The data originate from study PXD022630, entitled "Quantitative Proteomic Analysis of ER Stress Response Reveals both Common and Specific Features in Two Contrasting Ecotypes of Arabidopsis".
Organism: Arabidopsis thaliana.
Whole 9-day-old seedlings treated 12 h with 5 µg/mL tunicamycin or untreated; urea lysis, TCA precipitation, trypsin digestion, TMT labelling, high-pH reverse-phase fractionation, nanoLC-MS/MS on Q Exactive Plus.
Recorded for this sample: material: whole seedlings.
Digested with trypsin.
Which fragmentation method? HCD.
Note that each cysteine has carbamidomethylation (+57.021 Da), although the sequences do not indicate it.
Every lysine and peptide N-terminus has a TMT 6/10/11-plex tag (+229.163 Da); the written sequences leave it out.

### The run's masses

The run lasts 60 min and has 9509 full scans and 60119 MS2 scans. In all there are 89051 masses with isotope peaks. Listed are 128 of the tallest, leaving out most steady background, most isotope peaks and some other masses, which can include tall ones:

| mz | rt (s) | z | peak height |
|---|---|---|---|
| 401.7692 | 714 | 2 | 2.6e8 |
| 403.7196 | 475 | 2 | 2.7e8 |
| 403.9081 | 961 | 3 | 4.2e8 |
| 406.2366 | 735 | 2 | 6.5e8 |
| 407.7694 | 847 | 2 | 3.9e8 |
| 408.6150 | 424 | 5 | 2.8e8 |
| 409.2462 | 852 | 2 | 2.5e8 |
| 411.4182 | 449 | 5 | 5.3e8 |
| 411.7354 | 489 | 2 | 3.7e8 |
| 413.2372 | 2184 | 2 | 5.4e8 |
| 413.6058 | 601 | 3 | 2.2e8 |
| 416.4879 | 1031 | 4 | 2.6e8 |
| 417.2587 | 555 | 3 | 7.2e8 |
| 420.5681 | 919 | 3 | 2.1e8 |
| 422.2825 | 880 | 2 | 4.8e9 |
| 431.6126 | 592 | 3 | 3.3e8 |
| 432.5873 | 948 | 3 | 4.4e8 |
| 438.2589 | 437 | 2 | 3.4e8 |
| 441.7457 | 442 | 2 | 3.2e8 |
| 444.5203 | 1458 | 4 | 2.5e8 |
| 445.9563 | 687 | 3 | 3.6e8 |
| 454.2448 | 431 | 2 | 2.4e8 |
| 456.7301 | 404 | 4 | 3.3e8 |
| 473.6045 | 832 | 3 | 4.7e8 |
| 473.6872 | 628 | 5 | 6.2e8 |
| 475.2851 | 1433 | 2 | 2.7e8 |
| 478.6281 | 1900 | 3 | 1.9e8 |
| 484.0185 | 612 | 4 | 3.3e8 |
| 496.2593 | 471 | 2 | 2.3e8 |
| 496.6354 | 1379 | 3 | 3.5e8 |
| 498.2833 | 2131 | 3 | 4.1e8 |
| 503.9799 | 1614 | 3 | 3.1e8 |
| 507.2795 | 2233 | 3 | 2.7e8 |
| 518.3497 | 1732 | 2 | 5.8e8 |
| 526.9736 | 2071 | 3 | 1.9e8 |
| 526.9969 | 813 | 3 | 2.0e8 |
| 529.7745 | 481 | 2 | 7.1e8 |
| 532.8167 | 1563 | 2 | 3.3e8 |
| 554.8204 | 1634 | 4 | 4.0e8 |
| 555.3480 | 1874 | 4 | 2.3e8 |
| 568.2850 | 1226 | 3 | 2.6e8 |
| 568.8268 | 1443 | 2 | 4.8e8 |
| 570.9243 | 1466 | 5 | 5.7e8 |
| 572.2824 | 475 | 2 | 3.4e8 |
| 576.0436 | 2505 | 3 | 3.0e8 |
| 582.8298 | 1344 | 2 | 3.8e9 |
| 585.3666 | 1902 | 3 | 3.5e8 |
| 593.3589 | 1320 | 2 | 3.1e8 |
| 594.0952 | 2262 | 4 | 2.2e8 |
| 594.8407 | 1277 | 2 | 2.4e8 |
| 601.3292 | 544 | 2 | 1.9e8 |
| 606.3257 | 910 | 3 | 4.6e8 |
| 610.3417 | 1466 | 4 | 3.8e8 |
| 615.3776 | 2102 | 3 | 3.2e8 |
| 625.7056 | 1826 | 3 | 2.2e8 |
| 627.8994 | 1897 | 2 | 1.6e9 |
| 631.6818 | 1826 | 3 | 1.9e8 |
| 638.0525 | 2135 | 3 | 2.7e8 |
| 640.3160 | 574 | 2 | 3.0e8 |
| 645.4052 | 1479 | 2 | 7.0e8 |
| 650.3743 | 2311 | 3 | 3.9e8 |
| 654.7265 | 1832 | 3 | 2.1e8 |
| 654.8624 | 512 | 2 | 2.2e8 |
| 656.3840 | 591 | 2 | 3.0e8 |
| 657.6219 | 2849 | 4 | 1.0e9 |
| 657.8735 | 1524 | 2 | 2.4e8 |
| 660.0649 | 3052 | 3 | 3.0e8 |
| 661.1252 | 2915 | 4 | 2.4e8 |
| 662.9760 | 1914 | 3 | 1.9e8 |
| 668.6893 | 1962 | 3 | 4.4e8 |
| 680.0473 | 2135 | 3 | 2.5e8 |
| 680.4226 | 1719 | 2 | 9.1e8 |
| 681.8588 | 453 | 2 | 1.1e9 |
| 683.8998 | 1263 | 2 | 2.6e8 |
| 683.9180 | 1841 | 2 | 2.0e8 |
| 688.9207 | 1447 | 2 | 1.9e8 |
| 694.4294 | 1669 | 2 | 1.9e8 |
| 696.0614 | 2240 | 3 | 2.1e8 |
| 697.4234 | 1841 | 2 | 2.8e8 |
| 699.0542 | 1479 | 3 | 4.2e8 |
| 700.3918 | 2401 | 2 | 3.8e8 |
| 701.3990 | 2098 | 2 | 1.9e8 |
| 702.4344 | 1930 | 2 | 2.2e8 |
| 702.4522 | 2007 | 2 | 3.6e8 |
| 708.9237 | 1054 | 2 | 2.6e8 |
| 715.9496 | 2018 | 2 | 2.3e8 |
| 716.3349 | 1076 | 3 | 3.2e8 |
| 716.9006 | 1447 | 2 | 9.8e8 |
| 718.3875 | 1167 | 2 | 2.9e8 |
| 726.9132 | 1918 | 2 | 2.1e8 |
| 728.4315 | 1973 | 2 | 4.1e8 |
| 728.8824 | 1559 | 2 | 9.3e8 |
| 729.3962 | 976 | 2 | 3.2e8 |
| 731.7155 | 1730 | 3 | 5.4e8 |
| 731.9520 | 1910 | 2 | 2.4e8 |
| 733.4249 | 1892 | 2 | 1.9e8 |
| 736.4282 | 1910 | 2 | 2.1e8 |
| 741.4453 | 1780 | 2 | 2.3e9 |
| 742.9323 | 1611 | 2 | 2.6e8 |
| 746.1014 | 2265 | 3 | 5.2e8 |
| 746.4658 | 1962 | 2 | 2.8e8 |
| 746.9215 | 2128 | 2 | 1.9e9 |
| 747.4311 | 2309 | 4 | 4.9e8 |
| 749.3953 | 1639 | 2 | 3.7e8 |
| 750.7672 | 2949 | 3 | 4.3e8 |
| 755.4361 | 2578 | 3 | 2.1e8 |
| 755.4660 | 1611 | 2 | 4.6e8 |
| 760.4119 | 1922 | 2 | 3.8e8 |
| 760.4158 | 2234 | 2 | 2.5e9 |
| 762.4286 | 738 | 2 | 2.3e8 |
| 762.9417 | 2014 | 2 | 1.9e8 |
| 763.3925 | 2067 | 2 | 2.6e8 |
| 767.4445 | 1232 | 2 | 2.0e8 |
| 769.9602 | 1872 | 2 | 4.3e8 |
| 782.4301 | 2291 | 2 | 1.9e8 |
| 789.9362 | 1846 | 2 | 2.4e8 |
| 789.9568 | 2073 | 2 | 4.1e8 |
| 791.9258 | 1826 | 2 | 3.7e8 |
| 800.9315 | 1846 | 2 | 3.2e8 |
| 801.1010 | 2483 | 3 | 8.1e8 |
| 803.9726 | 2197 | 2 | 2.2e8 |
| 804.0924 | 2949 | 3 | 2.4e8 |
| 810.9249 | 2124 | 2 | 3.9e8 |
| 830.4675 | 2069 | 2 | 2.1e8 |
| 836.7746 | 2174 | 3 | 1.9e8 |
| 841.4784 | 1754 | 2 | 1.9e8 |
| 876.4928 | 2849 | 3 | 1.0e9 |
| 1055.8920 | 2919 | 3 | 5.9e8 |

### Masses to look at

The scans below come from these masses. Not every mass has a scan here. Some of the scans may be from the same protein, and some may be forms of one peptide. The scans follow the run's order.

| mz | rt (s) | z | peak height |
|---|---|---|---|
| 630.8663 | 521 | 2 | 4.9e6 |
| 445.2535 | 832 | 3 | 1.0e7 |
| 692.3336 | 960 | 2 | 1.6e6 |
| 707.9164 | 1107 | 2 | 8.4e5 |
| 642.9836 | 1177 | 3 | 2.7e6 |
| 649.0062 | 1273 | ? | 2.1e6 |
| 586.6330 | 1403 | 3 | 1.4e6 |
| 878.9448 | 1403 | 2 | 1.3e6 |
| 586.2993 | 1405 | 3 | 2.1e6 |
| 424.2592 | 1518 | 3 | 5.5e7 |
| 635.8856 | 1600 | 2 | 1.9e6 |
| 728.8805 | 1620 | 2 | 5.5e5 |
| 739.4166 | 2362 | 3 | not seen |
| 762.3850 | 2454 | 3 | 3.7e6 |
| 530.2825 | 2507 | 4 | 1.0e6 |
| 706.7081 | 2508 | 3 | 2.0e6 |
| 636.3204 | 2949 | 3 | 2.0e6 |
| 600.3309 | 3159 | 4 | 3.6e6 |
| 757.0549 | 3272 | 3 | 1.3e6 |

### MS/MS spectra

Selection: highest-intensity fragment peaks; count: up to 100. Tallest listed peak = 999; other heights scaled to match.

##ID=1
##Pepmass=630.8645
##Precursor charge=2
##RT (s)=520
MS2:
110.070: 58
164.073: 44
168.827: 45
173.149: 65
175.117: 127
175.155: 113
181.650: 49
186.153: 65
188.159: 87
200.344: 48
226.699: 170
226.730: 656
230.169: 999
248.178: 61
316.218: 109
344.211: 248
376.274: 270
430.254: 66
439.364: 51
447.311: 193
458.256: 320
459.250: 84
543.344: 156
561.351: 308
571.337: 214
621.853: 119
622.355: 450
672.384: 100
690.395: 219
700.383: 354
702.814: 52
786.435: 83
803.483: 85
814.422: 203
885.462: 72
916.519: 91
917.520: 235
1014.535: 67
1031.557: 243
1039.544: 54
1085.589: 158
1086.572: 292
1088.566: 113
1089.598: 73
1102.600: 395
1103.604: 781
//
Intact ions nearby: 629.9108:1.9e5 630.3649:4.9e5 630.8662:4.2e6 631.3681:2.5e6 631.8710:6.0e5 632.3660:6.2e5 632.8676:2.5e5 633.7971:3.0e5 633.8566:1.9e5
Fragment annotation:
m/z 376.274: y1
m/z 447.311: y2
m/z 561.351: y3
m/z 690.395: y4
m/z 803.483: y5
m/z 917.520: y6
m/z 344.211: b1
m/z 458.256: b2
m/z 571.337: b3
m/z 700.383: b4
m/z 814.422: b5
m/z 885.462: b6
m/z 672.384: y4-H2O
m/z 316.218: a1
m/z 430.254: a2
m/z 543.344: a3
m/z 786.435: a5
m/z 622.355: prec-NH3++
m/z 230.169: whole tag
Suggested sequence: NNLENAK (99%)

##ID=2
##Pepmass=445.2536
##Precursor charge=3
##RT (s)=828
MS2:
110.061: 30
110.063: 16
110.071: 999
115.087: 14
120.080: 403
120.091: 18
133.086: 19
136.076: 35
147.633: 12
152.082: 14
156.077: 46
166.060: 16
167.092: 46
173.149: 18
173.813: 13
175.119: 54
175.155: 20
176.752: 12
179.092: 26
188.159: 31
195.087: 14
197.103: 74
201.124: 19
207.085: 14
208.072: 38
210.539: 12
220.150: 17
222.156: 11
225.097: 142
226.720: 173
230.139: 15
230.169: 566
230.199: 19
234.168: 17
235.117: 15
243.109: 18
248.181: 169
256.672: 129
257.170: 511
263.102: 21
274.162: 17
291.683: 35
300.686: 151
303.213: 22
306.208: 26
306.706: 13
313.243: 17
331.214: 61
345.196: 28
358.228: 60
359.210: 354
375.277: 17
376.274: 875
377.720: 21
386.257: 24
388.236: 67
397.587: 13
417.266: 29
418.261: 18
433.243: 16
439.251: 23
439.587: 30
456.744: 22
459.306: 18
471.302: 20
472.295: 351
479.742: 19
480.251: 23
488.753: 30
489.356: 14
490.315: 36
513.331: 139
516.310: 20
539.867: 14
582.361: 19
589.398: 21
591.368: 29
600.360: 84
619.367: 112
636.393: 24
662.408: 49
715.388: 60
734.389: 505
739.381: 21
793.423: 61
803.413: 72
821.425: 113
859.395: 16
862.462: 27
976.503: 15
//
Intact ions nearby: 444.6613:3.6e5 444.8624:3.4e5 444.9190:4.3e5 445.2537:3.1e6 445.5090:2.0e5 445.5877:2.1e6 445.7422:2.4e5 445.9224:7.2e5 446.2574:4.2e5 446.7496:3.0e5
Fragment annotation:
m/z 376.274: y1
m/z 513.331: y2
m/z 257.170: y2++
m/z 600.360: y3
m/z 300.686: y3++
m/z 715.388: y4
m/z 862.462: y5
m/z 359.210: b1
m/z 472.295: b2
m/z 619.367: b3
m/z 734.389: b4
m/z 821.425: b5
m/z 479.742: b6++
m/z 582.361: y3-H2O
m/z 291.683: y3-H2O++
m/z 803.413: b5-H2O
m/z 331.214: a1
m/z 591.368: a3
m/z 793.423: a5
m/z 439.251: prec-H2O+++
m/z 197.103: int. SH-CO
m/z 207.085: int. SH-H2O
m/z 225.097: int. SH
m/z 263.102: int. FD
m/z 110.071: imm H
m/z 120.080: imm F
m/z 230.169: whole tag
m/z 439.587: prec-H2O+++ isotope
Suggested sequence: EIFDSHK (99%)

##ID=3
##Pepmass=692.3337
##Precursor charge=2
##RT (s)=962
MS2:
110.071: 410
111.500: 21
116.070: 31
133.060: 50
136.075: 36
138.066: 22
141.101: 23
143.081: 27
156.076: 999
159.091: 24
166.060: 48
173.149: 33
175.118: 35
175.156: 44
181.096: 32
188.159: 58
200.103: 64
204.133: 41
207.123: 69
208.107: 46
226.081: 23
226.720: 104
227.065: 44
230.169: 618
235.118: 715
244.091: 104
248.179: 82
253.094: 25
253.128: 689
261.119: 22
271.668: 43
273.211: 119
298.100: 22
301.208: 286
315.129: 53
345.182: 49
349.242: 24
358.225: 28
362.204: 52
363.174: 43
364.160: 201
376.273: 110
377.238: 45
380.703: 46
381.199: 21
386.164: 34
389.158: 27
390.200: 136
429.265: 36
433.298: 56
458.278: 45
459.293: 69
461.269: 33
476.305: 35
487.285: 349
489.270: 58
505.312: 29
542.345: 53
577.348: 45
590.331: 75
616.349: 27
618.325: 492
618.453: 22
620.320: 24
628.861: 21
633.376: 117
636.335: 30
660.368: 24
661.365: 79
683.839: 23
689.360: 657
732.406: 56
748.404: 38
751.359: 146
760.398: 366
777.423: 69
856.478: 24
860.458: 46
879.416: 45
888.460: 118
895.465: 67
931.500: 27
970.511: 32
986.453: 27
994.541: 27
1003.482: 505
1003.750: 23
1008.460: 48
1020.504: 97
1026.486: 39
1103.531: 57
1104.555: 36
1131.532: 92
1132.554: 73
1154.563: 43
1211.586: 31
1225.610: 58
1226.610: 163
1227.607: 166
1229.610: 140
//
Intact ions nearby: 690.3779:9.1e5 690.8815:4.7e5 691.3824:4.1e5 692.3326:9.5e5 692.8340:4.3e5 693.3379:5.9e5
Fragment annotation:
m/z 156.076: y1
m/z 253.128: y2
m/z 301.208: b1
m/z 487.285: b2
m/z 618.325: b3
m/z 689.360: b4
m/z 760.398: b5
m/z 888.460: b6
m/z 1003.482: b7
m/z 1131.532: b8
m/z 138.066: y1-H2O
m/z 235.118: y2-H2O
m/z 363.174: y3-H2O
m/z 364.160: y3-NH3
m/z 986.453: b7-NH3
m/z 273.211: a1
m/z 459.293: a2
m/z 590.331: a3
m/z 661.365: a4
m/z 732.406: a5
m/z 860.458: a6
m/z 1103.531: a8
m/z 143.081: int. AA
m/z 200.103: int. AQ
m/z 244.091: int. QD
m/z 315.129: int. AQD
m/z 386.164: int. AAQD
m/z 389.158: int. WMA
m/z 110.071: imm H
m/z 159.091: imm W
m/z 230.169: whole tag
m/z 1132.554: b8 isotope
Suggested sequence: AWMAAQDQPH (99%)

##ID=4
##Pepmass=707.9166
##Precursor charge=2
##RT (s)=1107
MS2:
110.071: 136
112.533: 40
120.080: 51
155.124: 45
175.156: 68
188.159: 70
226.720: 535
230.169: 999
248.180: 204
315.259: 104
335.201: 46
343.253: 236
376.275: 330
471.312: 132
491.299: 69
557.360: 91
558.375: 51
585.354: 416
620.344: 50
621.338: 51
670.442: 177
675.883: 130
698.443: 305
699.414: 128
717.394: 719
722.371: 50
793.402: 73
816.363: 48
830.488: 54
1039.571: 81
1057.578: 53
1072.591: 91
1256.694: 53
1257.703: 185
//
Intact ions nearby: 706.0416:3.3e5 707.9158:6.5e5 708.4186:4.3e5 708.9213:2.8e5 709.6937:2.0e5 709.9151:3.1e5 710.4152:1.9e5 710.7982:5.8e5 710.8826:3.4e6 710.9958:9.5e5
Fragment annotation:
m/z 376.275: y1
m/z 491.299: y2
m/z 620.344: y3
m/z 717.394: y4
m/z 830.488: y5
m/z 1072.591: y7
m/z 343.253: b1
m/z 471.312: b2
m/z 585.354: b3
m/z 698.443: b4
m/z 1039.571: b7
m/z 315.259: a1
m/z 557.360: a3
m/z 670.442: a4
m/z 699.414: prec-NH3++
m/z 230.169: whole tag
Suggested sequence: LQNIPEDK (99%)

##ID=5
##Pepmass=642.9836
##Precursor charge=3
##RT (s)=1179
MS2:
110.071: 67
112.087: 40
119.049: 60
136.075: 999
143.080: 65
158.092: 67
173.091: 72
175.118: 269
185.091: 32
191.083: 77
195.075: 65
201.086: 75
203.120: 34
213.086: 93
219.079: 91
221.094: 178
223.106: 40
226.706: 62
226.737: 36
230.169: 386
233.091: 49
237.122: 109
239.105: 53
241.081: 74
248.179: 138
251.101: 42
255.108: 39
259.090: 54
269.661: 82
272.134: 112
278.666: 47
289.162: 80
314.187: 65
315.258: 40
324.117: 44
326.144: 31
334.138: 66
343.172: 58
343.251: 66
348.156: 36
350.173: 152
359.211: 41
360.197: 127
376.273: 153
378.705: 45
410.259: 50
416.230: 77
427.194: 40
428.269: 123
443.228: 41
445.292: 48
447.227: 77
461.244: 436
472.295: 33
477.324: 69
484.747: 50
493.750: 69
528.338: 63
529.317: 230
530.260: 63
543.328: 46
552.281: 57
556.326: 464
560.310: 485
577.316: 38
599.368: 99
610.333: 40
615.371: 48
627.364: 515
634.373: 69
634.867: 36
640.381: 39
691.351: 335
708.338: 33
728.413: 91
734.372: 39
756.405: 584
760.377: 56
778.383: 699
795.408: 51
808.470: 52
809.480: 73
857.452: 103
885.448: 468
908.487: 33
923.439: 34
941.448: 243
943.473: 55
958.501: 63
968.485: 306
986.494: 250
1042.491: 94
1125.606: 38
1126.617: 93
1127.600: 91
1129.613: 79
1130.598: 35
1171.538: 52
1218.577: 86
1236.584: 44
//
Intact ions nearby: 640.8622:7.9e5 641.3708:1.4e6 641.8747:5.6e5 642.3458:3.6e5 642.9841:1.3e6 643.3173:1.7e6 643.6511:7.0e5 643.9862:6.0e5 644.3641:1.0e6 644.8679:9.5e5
Fragment annotation:
m/z 175.118: y1
m/z 289.162: y2
m/z 360.197: y3
m/z 461.244: y4
m/z 560.310: y5
m/z 691.351: y6
m/z 778.383: y7
m/z 941.448: y8
m/z 1042.491: y9
m/z 1171.538: y10
m/z 428.269: b2
m/z 556.326: b3
m/z 627.364: b4
m/z 756.405: b5
m/z 885.448: b6
m/z 986.494: b7
m/z 1236.584: b9
m/z 158.092: y1-NH3
m/z 272.134: y2-NH3
m/z 343.172: y3-NH3
m/z 443.228: y4-H2O
m/z 760.377: y7-H2O
m/z 923.439: y8-H2O
m/z 410.259: b2-H2O
m/z 610.333: b4-NH3
m/z 968.485: b7-H2O
m/z 1218.577: b9-H2O
m/z 599.368: a4
m/z 728.413: a5
m/z 857.452: a6
m/z 958.501: a7
m/z 173.091: int. TA
m/z 191.083: int. SM-CO
m/z 201.086: int. AE
m/z 219.079: int. SM
m/z 223.106: int. YS-CO
m/z 233.091: int. YS-H2O
m/z 241.081: int. EE-H2O
m/z 251.101: int. YS
m/z 259.090: int. EE
m/z 112.087: imm R-NH3
m/z 136.075: imm Y
m/z 230.169: whole tag
Suggested sequence: PTQAEETYSMVTANR (99%)

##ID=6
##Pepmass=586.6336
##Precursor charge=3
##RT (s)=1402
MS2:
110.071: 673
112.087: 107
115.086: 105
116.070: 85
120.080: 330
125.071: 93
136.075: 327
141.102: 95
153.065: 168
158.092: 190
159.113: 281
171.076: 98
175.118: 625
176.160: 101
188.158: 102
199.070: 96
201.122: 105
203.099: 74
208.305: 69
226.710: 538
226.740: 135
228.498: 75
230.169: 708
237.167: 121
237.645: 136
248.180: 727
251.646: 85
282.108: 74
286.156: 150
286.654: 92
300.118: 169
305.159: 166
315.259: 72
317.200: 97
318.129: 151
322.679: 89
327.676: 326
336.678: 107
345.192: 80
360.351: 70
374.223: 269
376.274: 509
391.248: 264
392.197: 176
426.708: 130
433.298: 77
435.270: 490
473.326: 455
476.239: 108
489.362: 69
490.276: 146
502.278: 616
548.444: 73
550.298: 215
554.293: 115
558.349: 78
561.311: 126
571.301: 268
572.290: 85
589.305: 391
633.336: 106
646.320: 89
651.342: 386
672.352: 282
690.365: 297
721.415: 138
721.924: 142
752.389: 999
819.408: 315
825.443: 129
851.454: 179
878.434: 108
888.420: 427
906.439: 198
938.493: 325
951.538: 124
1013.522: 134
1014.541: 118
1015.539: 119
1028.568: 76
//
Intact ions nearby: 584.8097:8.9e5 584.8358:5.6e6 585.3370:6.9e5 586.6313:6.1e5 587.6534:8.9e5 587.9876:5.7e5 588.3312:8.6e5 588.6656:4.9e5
Fragment annotation:
m/z 175.118: y1
m/z 435.270: y3
m/z 550.298: y4
m/z 651.342: y5
m/z 752.389: y6
m/z 851.454: y7
m/z 938.493: y8
m/z 317.200: b1
m/z 374.223: b2
m/z 502.278: b3
m/z 589.305: b4
m/z 690.365: b5
m/z 819.408: b6
m/z 906.439: b7
m/z 158.092: y1-NH3
m/z 305.159: y2-NH3
m/z 633.336: y5-H2O
m/z 571.301: b4-H2O
m/z 572.290: b4-NH3
m/z 672.352: b5-H2O
m/z 888.420: b7-H2O
m/z 561.311: a4
m/z 878.434: a7
m/z 201.122: int. VT
m/z 203.099: int. TT
m/z 300.118: int. STE-H2O
m/z 318.129: int. STE
m/z 112.087: imm R-NH3
m/z 120.080: imm F
m/z 230.169: whole tag
Suggested sequence: SGQSTESVTTDLFR selected as M+1 (99%)

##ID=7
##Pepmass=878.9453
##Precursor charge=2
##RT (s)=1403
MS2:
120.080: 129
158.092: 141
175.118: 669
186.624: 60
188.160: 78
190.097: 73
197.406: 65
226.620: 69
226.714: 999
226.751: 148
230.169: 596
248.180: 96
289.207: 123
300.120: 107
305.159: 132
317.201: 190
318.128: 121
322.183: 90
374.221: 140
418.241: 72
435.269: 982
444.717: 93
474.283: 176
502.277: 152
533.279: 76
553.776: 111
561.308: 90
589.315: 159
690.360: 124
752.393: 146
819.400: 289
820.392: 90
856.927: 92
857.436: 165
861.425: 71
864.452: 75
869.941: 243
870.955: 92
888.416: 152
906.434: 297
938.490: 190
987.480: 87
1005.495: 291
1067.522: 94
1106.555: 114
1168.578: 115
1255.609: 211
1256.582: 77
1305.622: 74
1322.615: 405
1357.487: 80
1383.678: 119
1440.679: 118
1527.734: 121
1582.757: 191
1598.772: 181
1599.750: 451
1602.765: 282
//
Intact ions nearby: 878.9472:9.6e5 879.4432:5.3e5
Fragment annotation:
m/z 175.118: y1
m/z 322.183: y2
m/z 435.269: y3
m/z 752.393: y6
m/z 938.490: y8
m/z 1067.522: y9
m/z 1168.578: y10
m/z 1255.609: y11
m/z 1383.678: y12
m/z 1440.679: y13
m/z 317.201: b1
m/z 374.221: b2
m/z 502.277: b3
m/z 589.315: b4
m/z 690.360: b5
m/z 819.400: b6
m/z 906.434: b7
m/z 1005.495: b8
m/z 1106.555: b9
m/z 1322.615: b11
m/z 1582.757: b13
m/z 158.092: y1-NH3
m/z 305.159: y2-NH3
m/z 418.241: y3-NH3
m/z 533.279: y4-NH3
m/z 888.416: b7-H2O
m/z 987.480: b8-H2O
m/z 1305.622: b11-NH3
m/z 289.207: a1
m/z 474.283: a3
m/z 561.308: a4
m/z 869.941: prec-H2O++
m/z 300.120: int. STE-H2O
m/z 318.128: int. STE
m/z 120.080: imm F
m/z 230.169: whole tag
m/z 820.392: b6 isotope
Suggested sequence: SGQSTESVTTDLFR (99%)

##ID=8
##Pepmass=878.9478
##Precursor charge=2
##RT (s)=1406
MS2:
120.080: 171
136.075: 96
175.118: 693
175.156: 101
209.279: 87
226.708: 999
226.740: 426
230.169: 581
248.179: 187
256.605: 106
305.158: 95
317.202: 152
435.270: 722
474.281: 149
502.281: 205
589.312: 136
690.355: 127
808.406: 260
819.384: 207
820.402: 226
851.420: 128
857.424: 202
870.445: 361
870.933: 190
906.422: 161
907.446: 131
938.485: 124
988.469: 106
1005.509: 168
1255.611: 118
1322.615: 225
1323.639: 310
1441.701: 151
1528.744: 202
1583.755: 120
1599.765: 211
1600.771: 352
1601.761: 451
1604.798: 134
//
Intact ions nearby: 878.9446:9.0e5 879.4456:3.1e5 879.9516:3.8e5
Same precursor as scan 7 and at about the same time. Recurring here: scan 7's b6, b7, b8, b11, y1, y3, y8 and y11.
Fragment annotation:
m/z 175.118: y1
m/z 435.270: y3
m/z 938.485: y8
m/z 1255.611: y11
m/z 317.202: b1
m/z 502.281: b3
m/z 589.312: b4
m/z 690.355: b5
m/z 819.384: b6
m/z 906.422: b7
m/z 1005.509: b8
m/z 1322.615: b11
m/z 305.158: y2-NH3
m/z 988.469: b8-NH3
m/z 474.281: a3
m/z 870.445: prec-NH3++
m/z 120.080: imm F
m/z 230.169: whole tag
m/z 870.933: prec-NH3++ isotope
m/z 1323.639: b11 isotope
Suggested sequence: SGQSTESVTTDLFR (99%)

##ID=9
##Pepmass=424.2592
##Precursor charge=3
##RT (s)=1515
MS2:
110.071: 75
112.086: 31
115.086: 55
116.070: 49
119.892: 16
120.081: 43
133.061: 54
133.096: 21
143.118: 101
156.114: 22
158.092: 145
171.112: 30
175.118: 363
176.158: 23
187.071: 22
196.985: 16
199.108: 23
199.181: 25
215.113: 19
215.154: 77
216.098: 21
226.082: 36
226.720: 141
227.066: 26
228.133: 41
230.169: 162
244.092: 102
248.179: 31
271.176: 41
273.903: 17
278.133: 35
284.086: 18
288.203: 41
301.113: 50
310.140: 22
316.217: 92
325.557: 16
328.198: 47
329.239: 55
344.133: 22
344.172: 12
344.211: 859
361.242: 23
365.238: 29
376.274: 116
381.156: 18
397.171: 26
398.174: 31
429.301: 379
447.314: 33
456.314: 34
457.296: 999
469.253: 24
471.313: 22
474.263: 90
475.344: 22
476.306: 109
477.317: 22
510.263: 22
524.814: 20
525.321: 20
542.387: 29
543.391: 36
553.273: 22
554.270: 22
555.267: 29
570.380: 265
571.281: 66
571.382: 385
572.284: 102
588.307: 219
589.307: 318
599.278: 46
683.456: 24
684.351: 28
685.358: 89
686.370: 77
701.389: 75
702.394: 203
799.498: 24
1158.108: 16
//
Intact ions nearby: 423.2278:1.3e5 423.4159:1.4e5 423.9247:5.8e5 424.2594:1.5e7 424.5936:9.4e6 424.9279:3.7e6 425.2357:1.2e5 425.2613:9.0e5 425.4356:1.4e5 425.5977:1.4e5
Fragment annotation:
m/z 175.118: y1
m/z 288.203: y2
m/z 474.263: y4
m/z 588.307: y5
m/z 701.389: y6
m/z 344.211: b1
m/z 457.296: b2
m/z 570.380: b3
m/z 683.456: b4
m/z 158.092: y1-NH3
m/z 271.176: y2-NH3
m/z 328.198: y3-NH3
m/z 571.281: y5-NH3
m/z 316.217: a1
m/z 429.301: a2
m/z 542.387: a3
m/z 143.118: int. GI-CO
m/z 171.112: int. GI
m/z 187.071: int. EG
m/z 216.098: int. NE-CO
m/z 226.082: int. NE-H2O
m/z 228.133: int. LN
m/z 244.092: int. NE
m/z 301.113: int. NEG
m/z 112.086: imm R-NH3
m/z 230.169: whole tag
Suggested sequence: NILLNEGIR (99%)

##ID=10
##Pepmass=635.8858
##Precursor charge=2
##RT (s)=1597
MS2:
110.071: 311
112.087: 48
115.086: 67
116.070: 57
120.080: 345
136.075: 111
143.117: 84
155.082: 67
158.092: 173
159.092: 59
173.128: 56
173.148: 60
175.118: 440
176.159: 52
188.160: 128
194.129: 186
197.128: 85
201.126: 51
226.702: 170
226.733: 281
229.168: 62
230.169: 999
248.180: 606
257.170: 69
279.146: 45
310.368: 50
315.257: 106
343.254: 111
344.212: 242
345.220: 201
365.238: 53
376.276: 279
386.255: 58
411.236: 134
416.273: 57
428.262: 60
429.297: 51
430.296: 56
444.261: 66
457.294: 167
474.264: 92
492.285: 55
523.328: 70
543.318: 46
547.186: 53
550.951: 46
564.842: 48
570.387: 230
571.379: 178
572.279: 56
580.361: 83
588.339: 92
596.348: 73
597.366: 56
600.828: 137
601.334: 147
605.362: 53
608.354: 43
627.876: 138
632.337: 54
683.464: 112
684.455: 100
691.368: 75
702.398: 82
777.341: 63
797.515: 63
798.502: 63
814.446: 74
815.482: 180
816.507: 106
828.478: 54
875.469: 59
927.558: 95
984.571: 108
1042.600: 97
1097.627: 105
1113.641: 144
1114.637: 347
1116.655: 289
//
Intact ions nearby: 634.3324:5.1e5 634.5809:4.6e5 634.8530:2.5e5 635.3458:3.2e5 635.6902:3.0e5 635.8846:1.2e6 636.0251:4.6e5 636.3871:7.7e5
The same neutral mass as scan 9, at another charge. Recurring here: that scan's b1, b2, b3, b4, y1 and y4.
Fragment annotation:
m/z 175.118: y1
m/z 345.220: y3
m/z 474.264: y4
m/z 927.558: y8
m/z 344.212: b1
m/z 457.294: b2
m/z 570.387: b3
m/z 683.464: b4
m/z 797.515: b5
m/z 158.092: y1-NH3
m/z 429.297: a2
m/z 112.087: imm R-NH3
m/z 230.169: whole tag
Suggested sequence: NILLNEGIR (99%)

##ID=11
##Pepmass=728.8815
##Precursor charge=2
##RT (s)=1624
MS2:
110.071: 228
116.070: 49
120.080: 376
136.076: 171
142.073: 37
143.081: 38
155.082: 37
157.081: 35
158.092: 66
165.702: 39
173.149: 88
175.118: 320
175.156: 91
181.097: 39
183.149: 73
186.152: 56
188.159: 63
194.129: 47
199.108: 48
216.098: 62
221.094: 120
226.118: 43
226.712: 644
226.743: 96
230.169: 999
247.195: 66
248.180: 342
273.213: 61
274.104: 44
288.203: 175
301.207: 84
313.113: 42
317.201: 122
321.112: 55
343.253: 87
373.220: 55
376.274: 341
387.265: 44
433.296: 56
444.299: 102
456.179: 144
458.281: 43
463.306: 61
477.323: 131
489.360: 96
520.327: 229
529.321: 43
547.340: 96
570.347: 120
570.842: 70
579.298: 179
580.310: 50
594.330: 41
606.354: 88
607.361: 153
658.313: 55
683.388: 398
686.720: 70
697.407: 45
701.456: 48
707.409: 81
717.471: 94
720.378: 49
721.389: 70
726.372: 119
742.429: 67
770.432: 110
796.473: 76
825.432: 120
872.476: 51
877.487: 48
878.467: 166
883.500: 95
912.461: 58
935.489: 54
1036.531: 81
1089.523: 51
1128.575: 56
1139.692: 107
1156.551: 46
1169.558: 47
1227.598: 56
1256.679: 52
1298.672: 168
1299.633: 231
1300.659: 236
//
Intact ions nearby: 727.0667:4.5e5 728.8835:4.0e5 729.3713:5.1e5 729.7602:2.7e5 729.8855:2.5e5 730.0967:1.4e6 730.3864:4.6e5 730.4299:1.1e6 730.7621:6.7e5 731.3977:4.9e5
Fragment annotation:
m/z 175.118: y1
m/z 288.203: y2
m/z 878.467: y7
m/z 1156.551: y9
m/z 301.207: b1
m/z 579.298: b3
m/z 726.372: b4
m/z 825.432: b5
m/z 912.461: b6
m/z 1169.558: b8
m/z 158.092: y1-NH3
m/z 273.213: a1
m/z 720.378: prec-NH3++
m/z 120.080: imm F
m/z 136.076: imm Y
m/z 230.169: whole tag
m/z 580.310: b3 isotope
Suggested sequence: AYDFVSQEIR (99%)

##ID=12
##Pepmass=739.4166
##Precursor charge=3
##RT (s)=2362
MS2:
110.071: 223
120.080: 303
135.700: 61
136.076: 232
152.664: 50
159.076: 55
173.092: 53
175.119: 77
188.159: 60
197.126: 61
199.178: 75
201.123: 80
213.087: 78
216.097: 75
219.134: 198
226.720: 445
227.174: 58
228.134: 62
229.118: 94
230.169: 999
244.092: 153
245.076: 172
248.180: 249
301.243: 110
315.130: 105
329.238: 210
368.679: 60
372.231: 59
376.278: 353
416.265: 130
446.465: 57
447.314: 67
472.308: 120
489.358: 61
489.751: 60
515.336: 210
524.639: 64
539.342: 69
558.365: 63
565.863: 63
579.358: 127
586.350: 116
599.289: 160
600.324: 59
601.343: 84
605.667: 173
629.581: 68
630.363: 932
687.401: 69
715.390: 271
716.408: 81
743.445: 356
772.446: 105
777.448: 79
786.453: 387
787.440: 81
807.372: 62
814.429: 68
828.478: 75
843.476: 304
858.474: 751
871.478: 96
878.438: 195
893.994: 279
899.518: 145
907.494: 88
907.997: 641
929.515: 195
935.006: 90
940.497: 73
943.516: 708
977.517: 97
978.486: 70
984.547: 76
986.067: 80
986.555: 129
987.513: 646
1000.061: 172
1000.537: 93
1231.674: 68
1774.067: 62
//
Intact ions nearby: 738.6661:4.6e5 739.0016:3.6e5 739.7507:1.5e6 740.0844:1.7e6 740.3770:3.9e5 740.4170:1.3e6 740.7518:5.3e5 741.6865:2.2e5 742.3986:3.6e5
Fragment annotation: none made
Suggested sequence: unidentified
A peptide near this m/z would explain some peaks: VSVDLDELNKNEALLS, charge 3, m/z 739.75; its peaks: y2 219.134, b2 416.265, b3 515.336, b4 630.363, b5 743.445, b6 858.474, b7 987.513

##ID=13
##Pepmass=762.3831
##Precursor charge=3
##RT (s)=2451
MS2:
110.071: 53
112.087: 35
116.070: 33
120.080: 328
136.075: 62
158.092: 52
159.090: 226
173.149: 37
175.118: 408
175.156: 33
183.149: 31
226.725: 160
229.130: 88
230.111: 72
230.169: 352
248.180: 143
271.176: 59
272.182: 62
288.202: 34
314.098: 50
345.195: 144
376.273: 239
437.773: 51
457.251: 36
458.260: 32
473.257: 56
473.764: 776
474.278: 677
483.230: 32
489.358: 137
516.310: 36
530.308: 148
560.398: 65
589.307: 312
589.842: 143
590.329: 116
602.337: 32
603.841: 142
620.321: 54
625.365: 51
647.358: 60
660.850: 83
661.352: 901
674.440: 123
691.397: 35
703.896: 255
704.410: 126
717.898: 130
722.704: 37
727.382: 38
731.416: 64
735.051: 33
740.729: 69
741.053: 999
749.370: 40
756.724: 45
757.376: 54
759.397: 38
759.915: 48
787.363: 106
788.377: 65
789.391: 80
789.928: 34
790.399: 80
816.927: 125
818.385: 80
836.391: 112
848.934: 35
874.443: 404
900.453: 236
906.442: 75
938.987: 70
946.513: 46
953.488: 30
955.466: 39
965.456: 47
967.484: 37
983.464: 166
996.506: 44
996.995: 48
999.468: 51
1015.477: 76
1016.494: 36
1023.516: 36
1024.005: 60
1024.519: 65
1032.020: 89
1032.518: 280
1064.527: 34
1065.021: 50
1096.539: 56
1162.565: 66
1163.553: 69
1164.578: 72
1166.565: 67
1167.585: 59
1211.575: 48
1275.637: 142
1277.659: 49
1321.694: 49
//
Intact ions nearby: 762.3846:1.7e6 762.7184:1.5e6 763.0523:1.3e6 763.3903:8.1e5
Fragment annotation:
m/z 175.118: y1
m/z 288.202: y2
m/z 474.278: y3
m/z 589.307: y4
m/z 345.195: b1
m/z 946.513: b4
m/z 473.764: b4++
m/z 530.308: b5++
m/z 603.841: b6++
m/z 1321.694: b7
m/z 661.352: b7++
m/z 717.898: b8++
m/z 848.934: b10++
m/z 906.442: b11++
m/z 999.468: b12++
m/z 158.092: y1-NH3
m/z 271.176: y2-NH3
m/z 457.251: y3-NH3
m/z 229.130: y3-NH3++
m/z 787.363: y6-CH4SO
m/z 900.453: y7-CH4SO
m/z 1015.477: y8-CH4SO
m/z 1275.637: y10-CH4SO
m/z 741.053: prec-CH4SO+++
m/z 756.724: prec-NH3+++
m/z 602.337: int. EKD
m/z 112.087: imm R-NH3
m/z 120.080: imm F
m/z 159.090: imm W
m/z 230.169: whole tag
m/z 788.377: y6-CH4SO isotope
m/z 1016.494: y8-CH4SO isotope
Suggested sequence: DEKDLFDIM(+15.99)DDWLR (99%)

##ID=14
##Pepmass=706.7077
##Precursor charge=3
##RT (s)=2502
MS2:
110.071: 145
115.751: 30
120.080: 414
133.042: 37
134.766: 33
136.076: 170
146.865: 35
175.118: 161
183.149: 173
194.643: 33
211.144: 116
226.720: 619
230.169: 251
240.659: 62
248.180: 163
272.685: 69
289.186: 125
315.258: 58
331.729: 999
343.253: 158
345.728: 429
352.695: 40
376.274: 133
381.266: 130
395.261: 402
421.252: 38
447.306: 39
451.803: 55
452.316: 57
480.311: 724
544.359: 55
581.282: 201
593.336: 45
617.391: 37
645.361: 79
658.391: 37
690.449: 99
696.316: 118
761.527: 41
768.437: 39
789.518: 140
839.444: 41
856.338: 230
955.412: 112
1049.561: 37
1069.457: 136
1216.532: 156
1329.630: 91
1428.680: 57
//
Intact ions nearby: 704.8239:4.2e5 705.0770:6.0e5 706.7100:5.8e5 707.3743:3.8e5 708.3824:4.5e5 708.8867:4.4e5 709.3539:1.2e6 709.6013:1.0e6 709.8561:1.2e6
Fragment annotation:
m/z 175.118: y1
m/z 421.252: y3
m/z 581.282: y4
m/z 696.316: y5
m/z 856.338: y6
m/z 955.412: y7
m/z 1069.457: y8
m/z 1216.532: y9
m/z 1428.680: y11
m/z 343.253: b1
m/z 480.311: b2
m/z 240.659: b2++
m/z 289.186: b3++
m/z 690.449: b4
m/z 345.728: b4++
m/z 789.518: b5
m/z 395.261: b5++
m/z 451.803: b6++
m/z 315.258: a1
m/z 452.316: a2
m/z 761.527: a5
m/z 183.149: int. PL-CO
m/z 211.144: int. PL
m/z 110.071: imm H
m/z 120.080: imm F
m/z 133.042: imm C(cam)
m/z 230.169: whole tag
Suggested sequence: IHPLVIFNVCDCFVR (99%)

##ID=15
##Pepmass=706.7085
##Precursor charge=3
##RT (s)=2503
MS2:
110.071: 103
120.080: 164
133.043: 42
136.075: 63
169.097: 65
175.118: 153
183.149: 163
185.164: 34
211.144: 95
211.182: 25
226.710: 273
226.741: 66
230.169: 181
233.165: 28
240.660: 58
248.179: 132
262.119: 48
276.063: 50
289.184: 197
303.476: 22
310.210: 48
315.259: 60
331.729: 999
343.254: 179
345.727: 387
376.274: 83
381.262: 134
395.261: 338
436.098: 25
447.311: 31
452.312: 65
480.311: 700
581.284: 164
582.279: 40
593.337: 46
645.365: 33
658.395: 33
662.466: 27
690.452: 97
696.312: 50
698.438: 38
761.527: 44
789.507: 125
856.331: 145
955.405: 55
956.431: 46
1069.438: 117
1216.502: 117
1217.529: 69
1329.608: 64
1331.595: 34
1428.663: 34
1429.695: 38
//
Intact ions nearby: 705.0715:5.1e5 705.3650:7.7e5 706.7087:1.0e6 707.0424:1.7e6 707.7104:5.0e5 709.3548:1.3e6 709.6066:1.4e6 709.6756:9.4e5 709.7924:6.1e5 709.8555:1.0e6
Same precursor as scan 14 and at about the same time. Recurring here: that scan's b5++, y1, y4, y5, y6, y7, y8 and y11.
Fragment annotation:
m/z 175.118: y1
m/z 581.284: y4
m/z 696.312: y5
m/z 856.331: y6
m/z 955.405: y7
m/z 1069.438: y8
m/z 1216.502: y9
m/z 1329.608: y10
m/z 1428.663: y11
m/z 343.254: b1
m/z 480.311: b2
m/z 240.660: b2++
m/z 289.184: b3++
m/z 690.452: b4
m/z 345.727: b4++
m/z 789.507: b5
m/z 395.261: b5++
m/z 315.259: a1
m/z 452.312: a2
m/z 761.527: a5
m/z 183.149: int. PL-CO
m/z 211.144: int. PL
m/z 262.119: int. FN
m/z 276.063: int. CD
m/z 310.210: int. PLV
m/z 436.098: int. CDC
m/z 110.071: imm H
m/z 120.080: imm F
m/z 133.043: imm C(cam)
m/z 230.169: whole tag
m/z 582.279: y4 isotope
Suggested sequence: IHPLVIFNVCDCFVR (99%)

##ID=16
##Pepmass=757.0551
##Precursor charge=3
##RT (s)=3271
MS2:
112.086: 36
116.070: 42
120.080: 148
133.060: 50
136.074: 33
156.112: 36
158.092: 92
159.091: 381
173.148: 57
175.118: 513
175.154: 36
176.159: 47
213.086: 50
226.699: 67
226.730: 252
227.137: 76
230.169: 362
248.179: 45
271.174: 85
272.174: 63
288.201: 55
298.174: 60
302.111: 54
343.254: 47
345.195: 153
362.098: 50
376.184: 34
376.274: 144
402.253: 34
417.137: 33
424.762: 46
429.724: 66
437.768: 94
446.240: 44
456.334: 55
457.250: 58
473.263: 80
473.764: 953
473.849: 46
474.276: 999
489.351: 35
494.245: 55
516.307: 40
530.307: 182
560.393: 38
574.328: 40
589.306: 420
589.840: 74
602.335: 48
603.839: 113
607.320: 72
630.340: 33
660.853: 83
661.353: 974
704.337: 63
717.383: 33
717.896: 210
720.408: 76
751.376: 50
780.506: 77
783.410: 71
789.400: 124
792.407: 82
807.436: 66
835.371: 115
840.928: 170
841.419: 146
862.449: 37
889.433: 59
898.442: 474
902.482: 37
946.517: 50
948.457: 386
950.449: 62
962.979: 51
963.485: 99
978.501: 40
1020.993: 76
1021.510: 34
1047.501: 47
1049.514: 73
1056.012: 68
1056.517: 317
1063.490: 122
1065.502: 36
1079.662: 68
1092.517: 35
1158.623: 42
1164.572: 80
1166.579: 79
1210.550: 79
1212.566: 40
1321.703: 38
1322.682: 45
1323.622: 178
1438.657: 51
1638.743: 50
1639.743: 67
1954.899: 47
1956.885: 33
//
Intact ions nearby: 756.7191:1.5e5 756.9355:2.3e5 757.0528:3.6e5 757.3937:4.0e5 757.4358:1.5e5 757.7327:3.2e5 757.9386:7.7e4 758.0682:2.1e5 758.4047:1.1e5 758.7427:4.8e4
Relative to scan 13, this peptide measures about 15.98 Da lighter. Recurring here: scan 13's b6++, b7, b7++, b8++, y1, y2, y3 and y4. Moved by the same mass, divided by the ion's charge: that scan's b10++ to 840.928, b11++ to 898.442.
Fragment annotation:
m/z 175.118: y1
m/z 288.201: y2
m/z 474.276: y3
m/z 589.306: y4
m/z 704.337: y5
m/z 835.371: y6
m/z 948.457: y7
m/z 1063.490: y8
m/z 1210.550: y9
m/z 1323.622: y10
m/z 1438.657: y11
m/z 962.979: y13++
m/z 345.195: b1
m/z 946.517: b4
m/z 473.764: b4++
m/z 530.307: b5++
m/z 603.839: b6++
m/z 1321.703: b7
m/z 661.353: b7++
m/z 717.896: b8++
m/z 783.410: b9++
m/z 840.928: b10++
m/z 898.442: b11++
m/z 158.092: y1-NH3
m/z 271.174: y2-NH3
m/z 457.250: y3-NH3
m/z 889.433: b11-H2O++
m/z 446.240: a2
m/z 751.376: prec-NH3+++
m/z 302.111: int. DW
m/z 362.098: int. MDD
m/z 376.184: int. DLF
m/z 417.137: int. DDW
m/z 602.335: int. EKD
m/z 112.086: imm R-NH3
m/z 120.080: imm F
m/z 159.091: imm W
m/z 230.169: whole tag
m/z 841.419: b10++ isotope
m/z 963.485: y13++ isotope
Suggested sequence: DEKDLFDIMDDWLR (99%)

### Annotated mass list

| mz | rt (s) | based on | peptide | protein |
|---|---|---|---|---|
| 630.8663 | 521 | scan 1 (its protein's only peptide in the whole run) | NNLENAK | PFD3 (rests on one peptide) |
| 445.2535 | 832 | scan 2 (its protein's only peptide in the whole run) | EIFDSHK | TRAF-type domain-containing protein (Q8L9U7) (rests on one peptide) |
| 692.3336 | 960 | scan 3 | AWMAAQDQPH | psbD |
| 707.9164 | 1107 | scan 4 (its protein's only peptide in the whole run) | LQNIPEDK | RID1 (rests on one peptide) |
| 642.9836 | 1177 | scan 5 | PTQAEETYSMVTANR | psbD |
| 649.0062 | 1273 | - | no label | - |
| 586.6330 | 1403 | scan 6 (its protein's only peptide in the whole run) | SGQSTESVTTDLFR selected as M+1 | Defective in cullin neddylation protein (A0A7G2DTI4) (rests on one peptide) |
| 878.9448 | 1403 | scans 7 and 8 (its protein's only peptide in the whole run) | SGQSTESVTTDLFR | Defective in cullin neddylation protein (A0A7G2DTI4) (rests on one peptide) |
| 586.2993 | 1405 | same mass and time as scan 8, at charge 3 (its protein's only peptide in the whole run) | SGQSTESVTTDLFR | Defective in cullin neddylation protein (A0A7G2DTI4) (rests on one peptide) |
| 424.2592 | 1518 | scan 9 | NILLNEGIR | psbD |
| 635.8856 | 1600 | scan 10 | NILLNEGIR | psbD |
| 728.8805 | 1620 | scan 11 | AYDFVSQEIR | psbD |
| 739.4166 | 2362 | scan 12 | no label | - |
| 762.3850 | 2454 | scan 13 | DEKDLFDIM(+15.99)DDWLR | psbD |
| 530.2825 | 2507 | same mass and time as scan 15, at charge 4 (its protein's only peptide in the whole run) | IHPLVIFNVCDCFVR | TIF3F1 (rests on one peptide) |
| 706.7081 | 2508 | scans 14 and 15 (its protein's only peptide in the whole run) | IHPLVIFNVCDCFVR | TIF3F1 (rests on one peptide) |
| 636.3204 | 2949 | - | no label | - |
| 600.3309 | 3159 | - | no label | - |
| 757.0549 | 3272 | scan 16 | DEKDLFDIMDDWLR | psbD |

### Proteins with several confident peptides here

- Scans 3, 5, 9, 10, 11, 13 and 16: 5 peptides of Photosystem II D2 protein (psbD, P56761). These scans cover residues 11-24, 238-252, 296-305 and 319-337 of its 353 residues.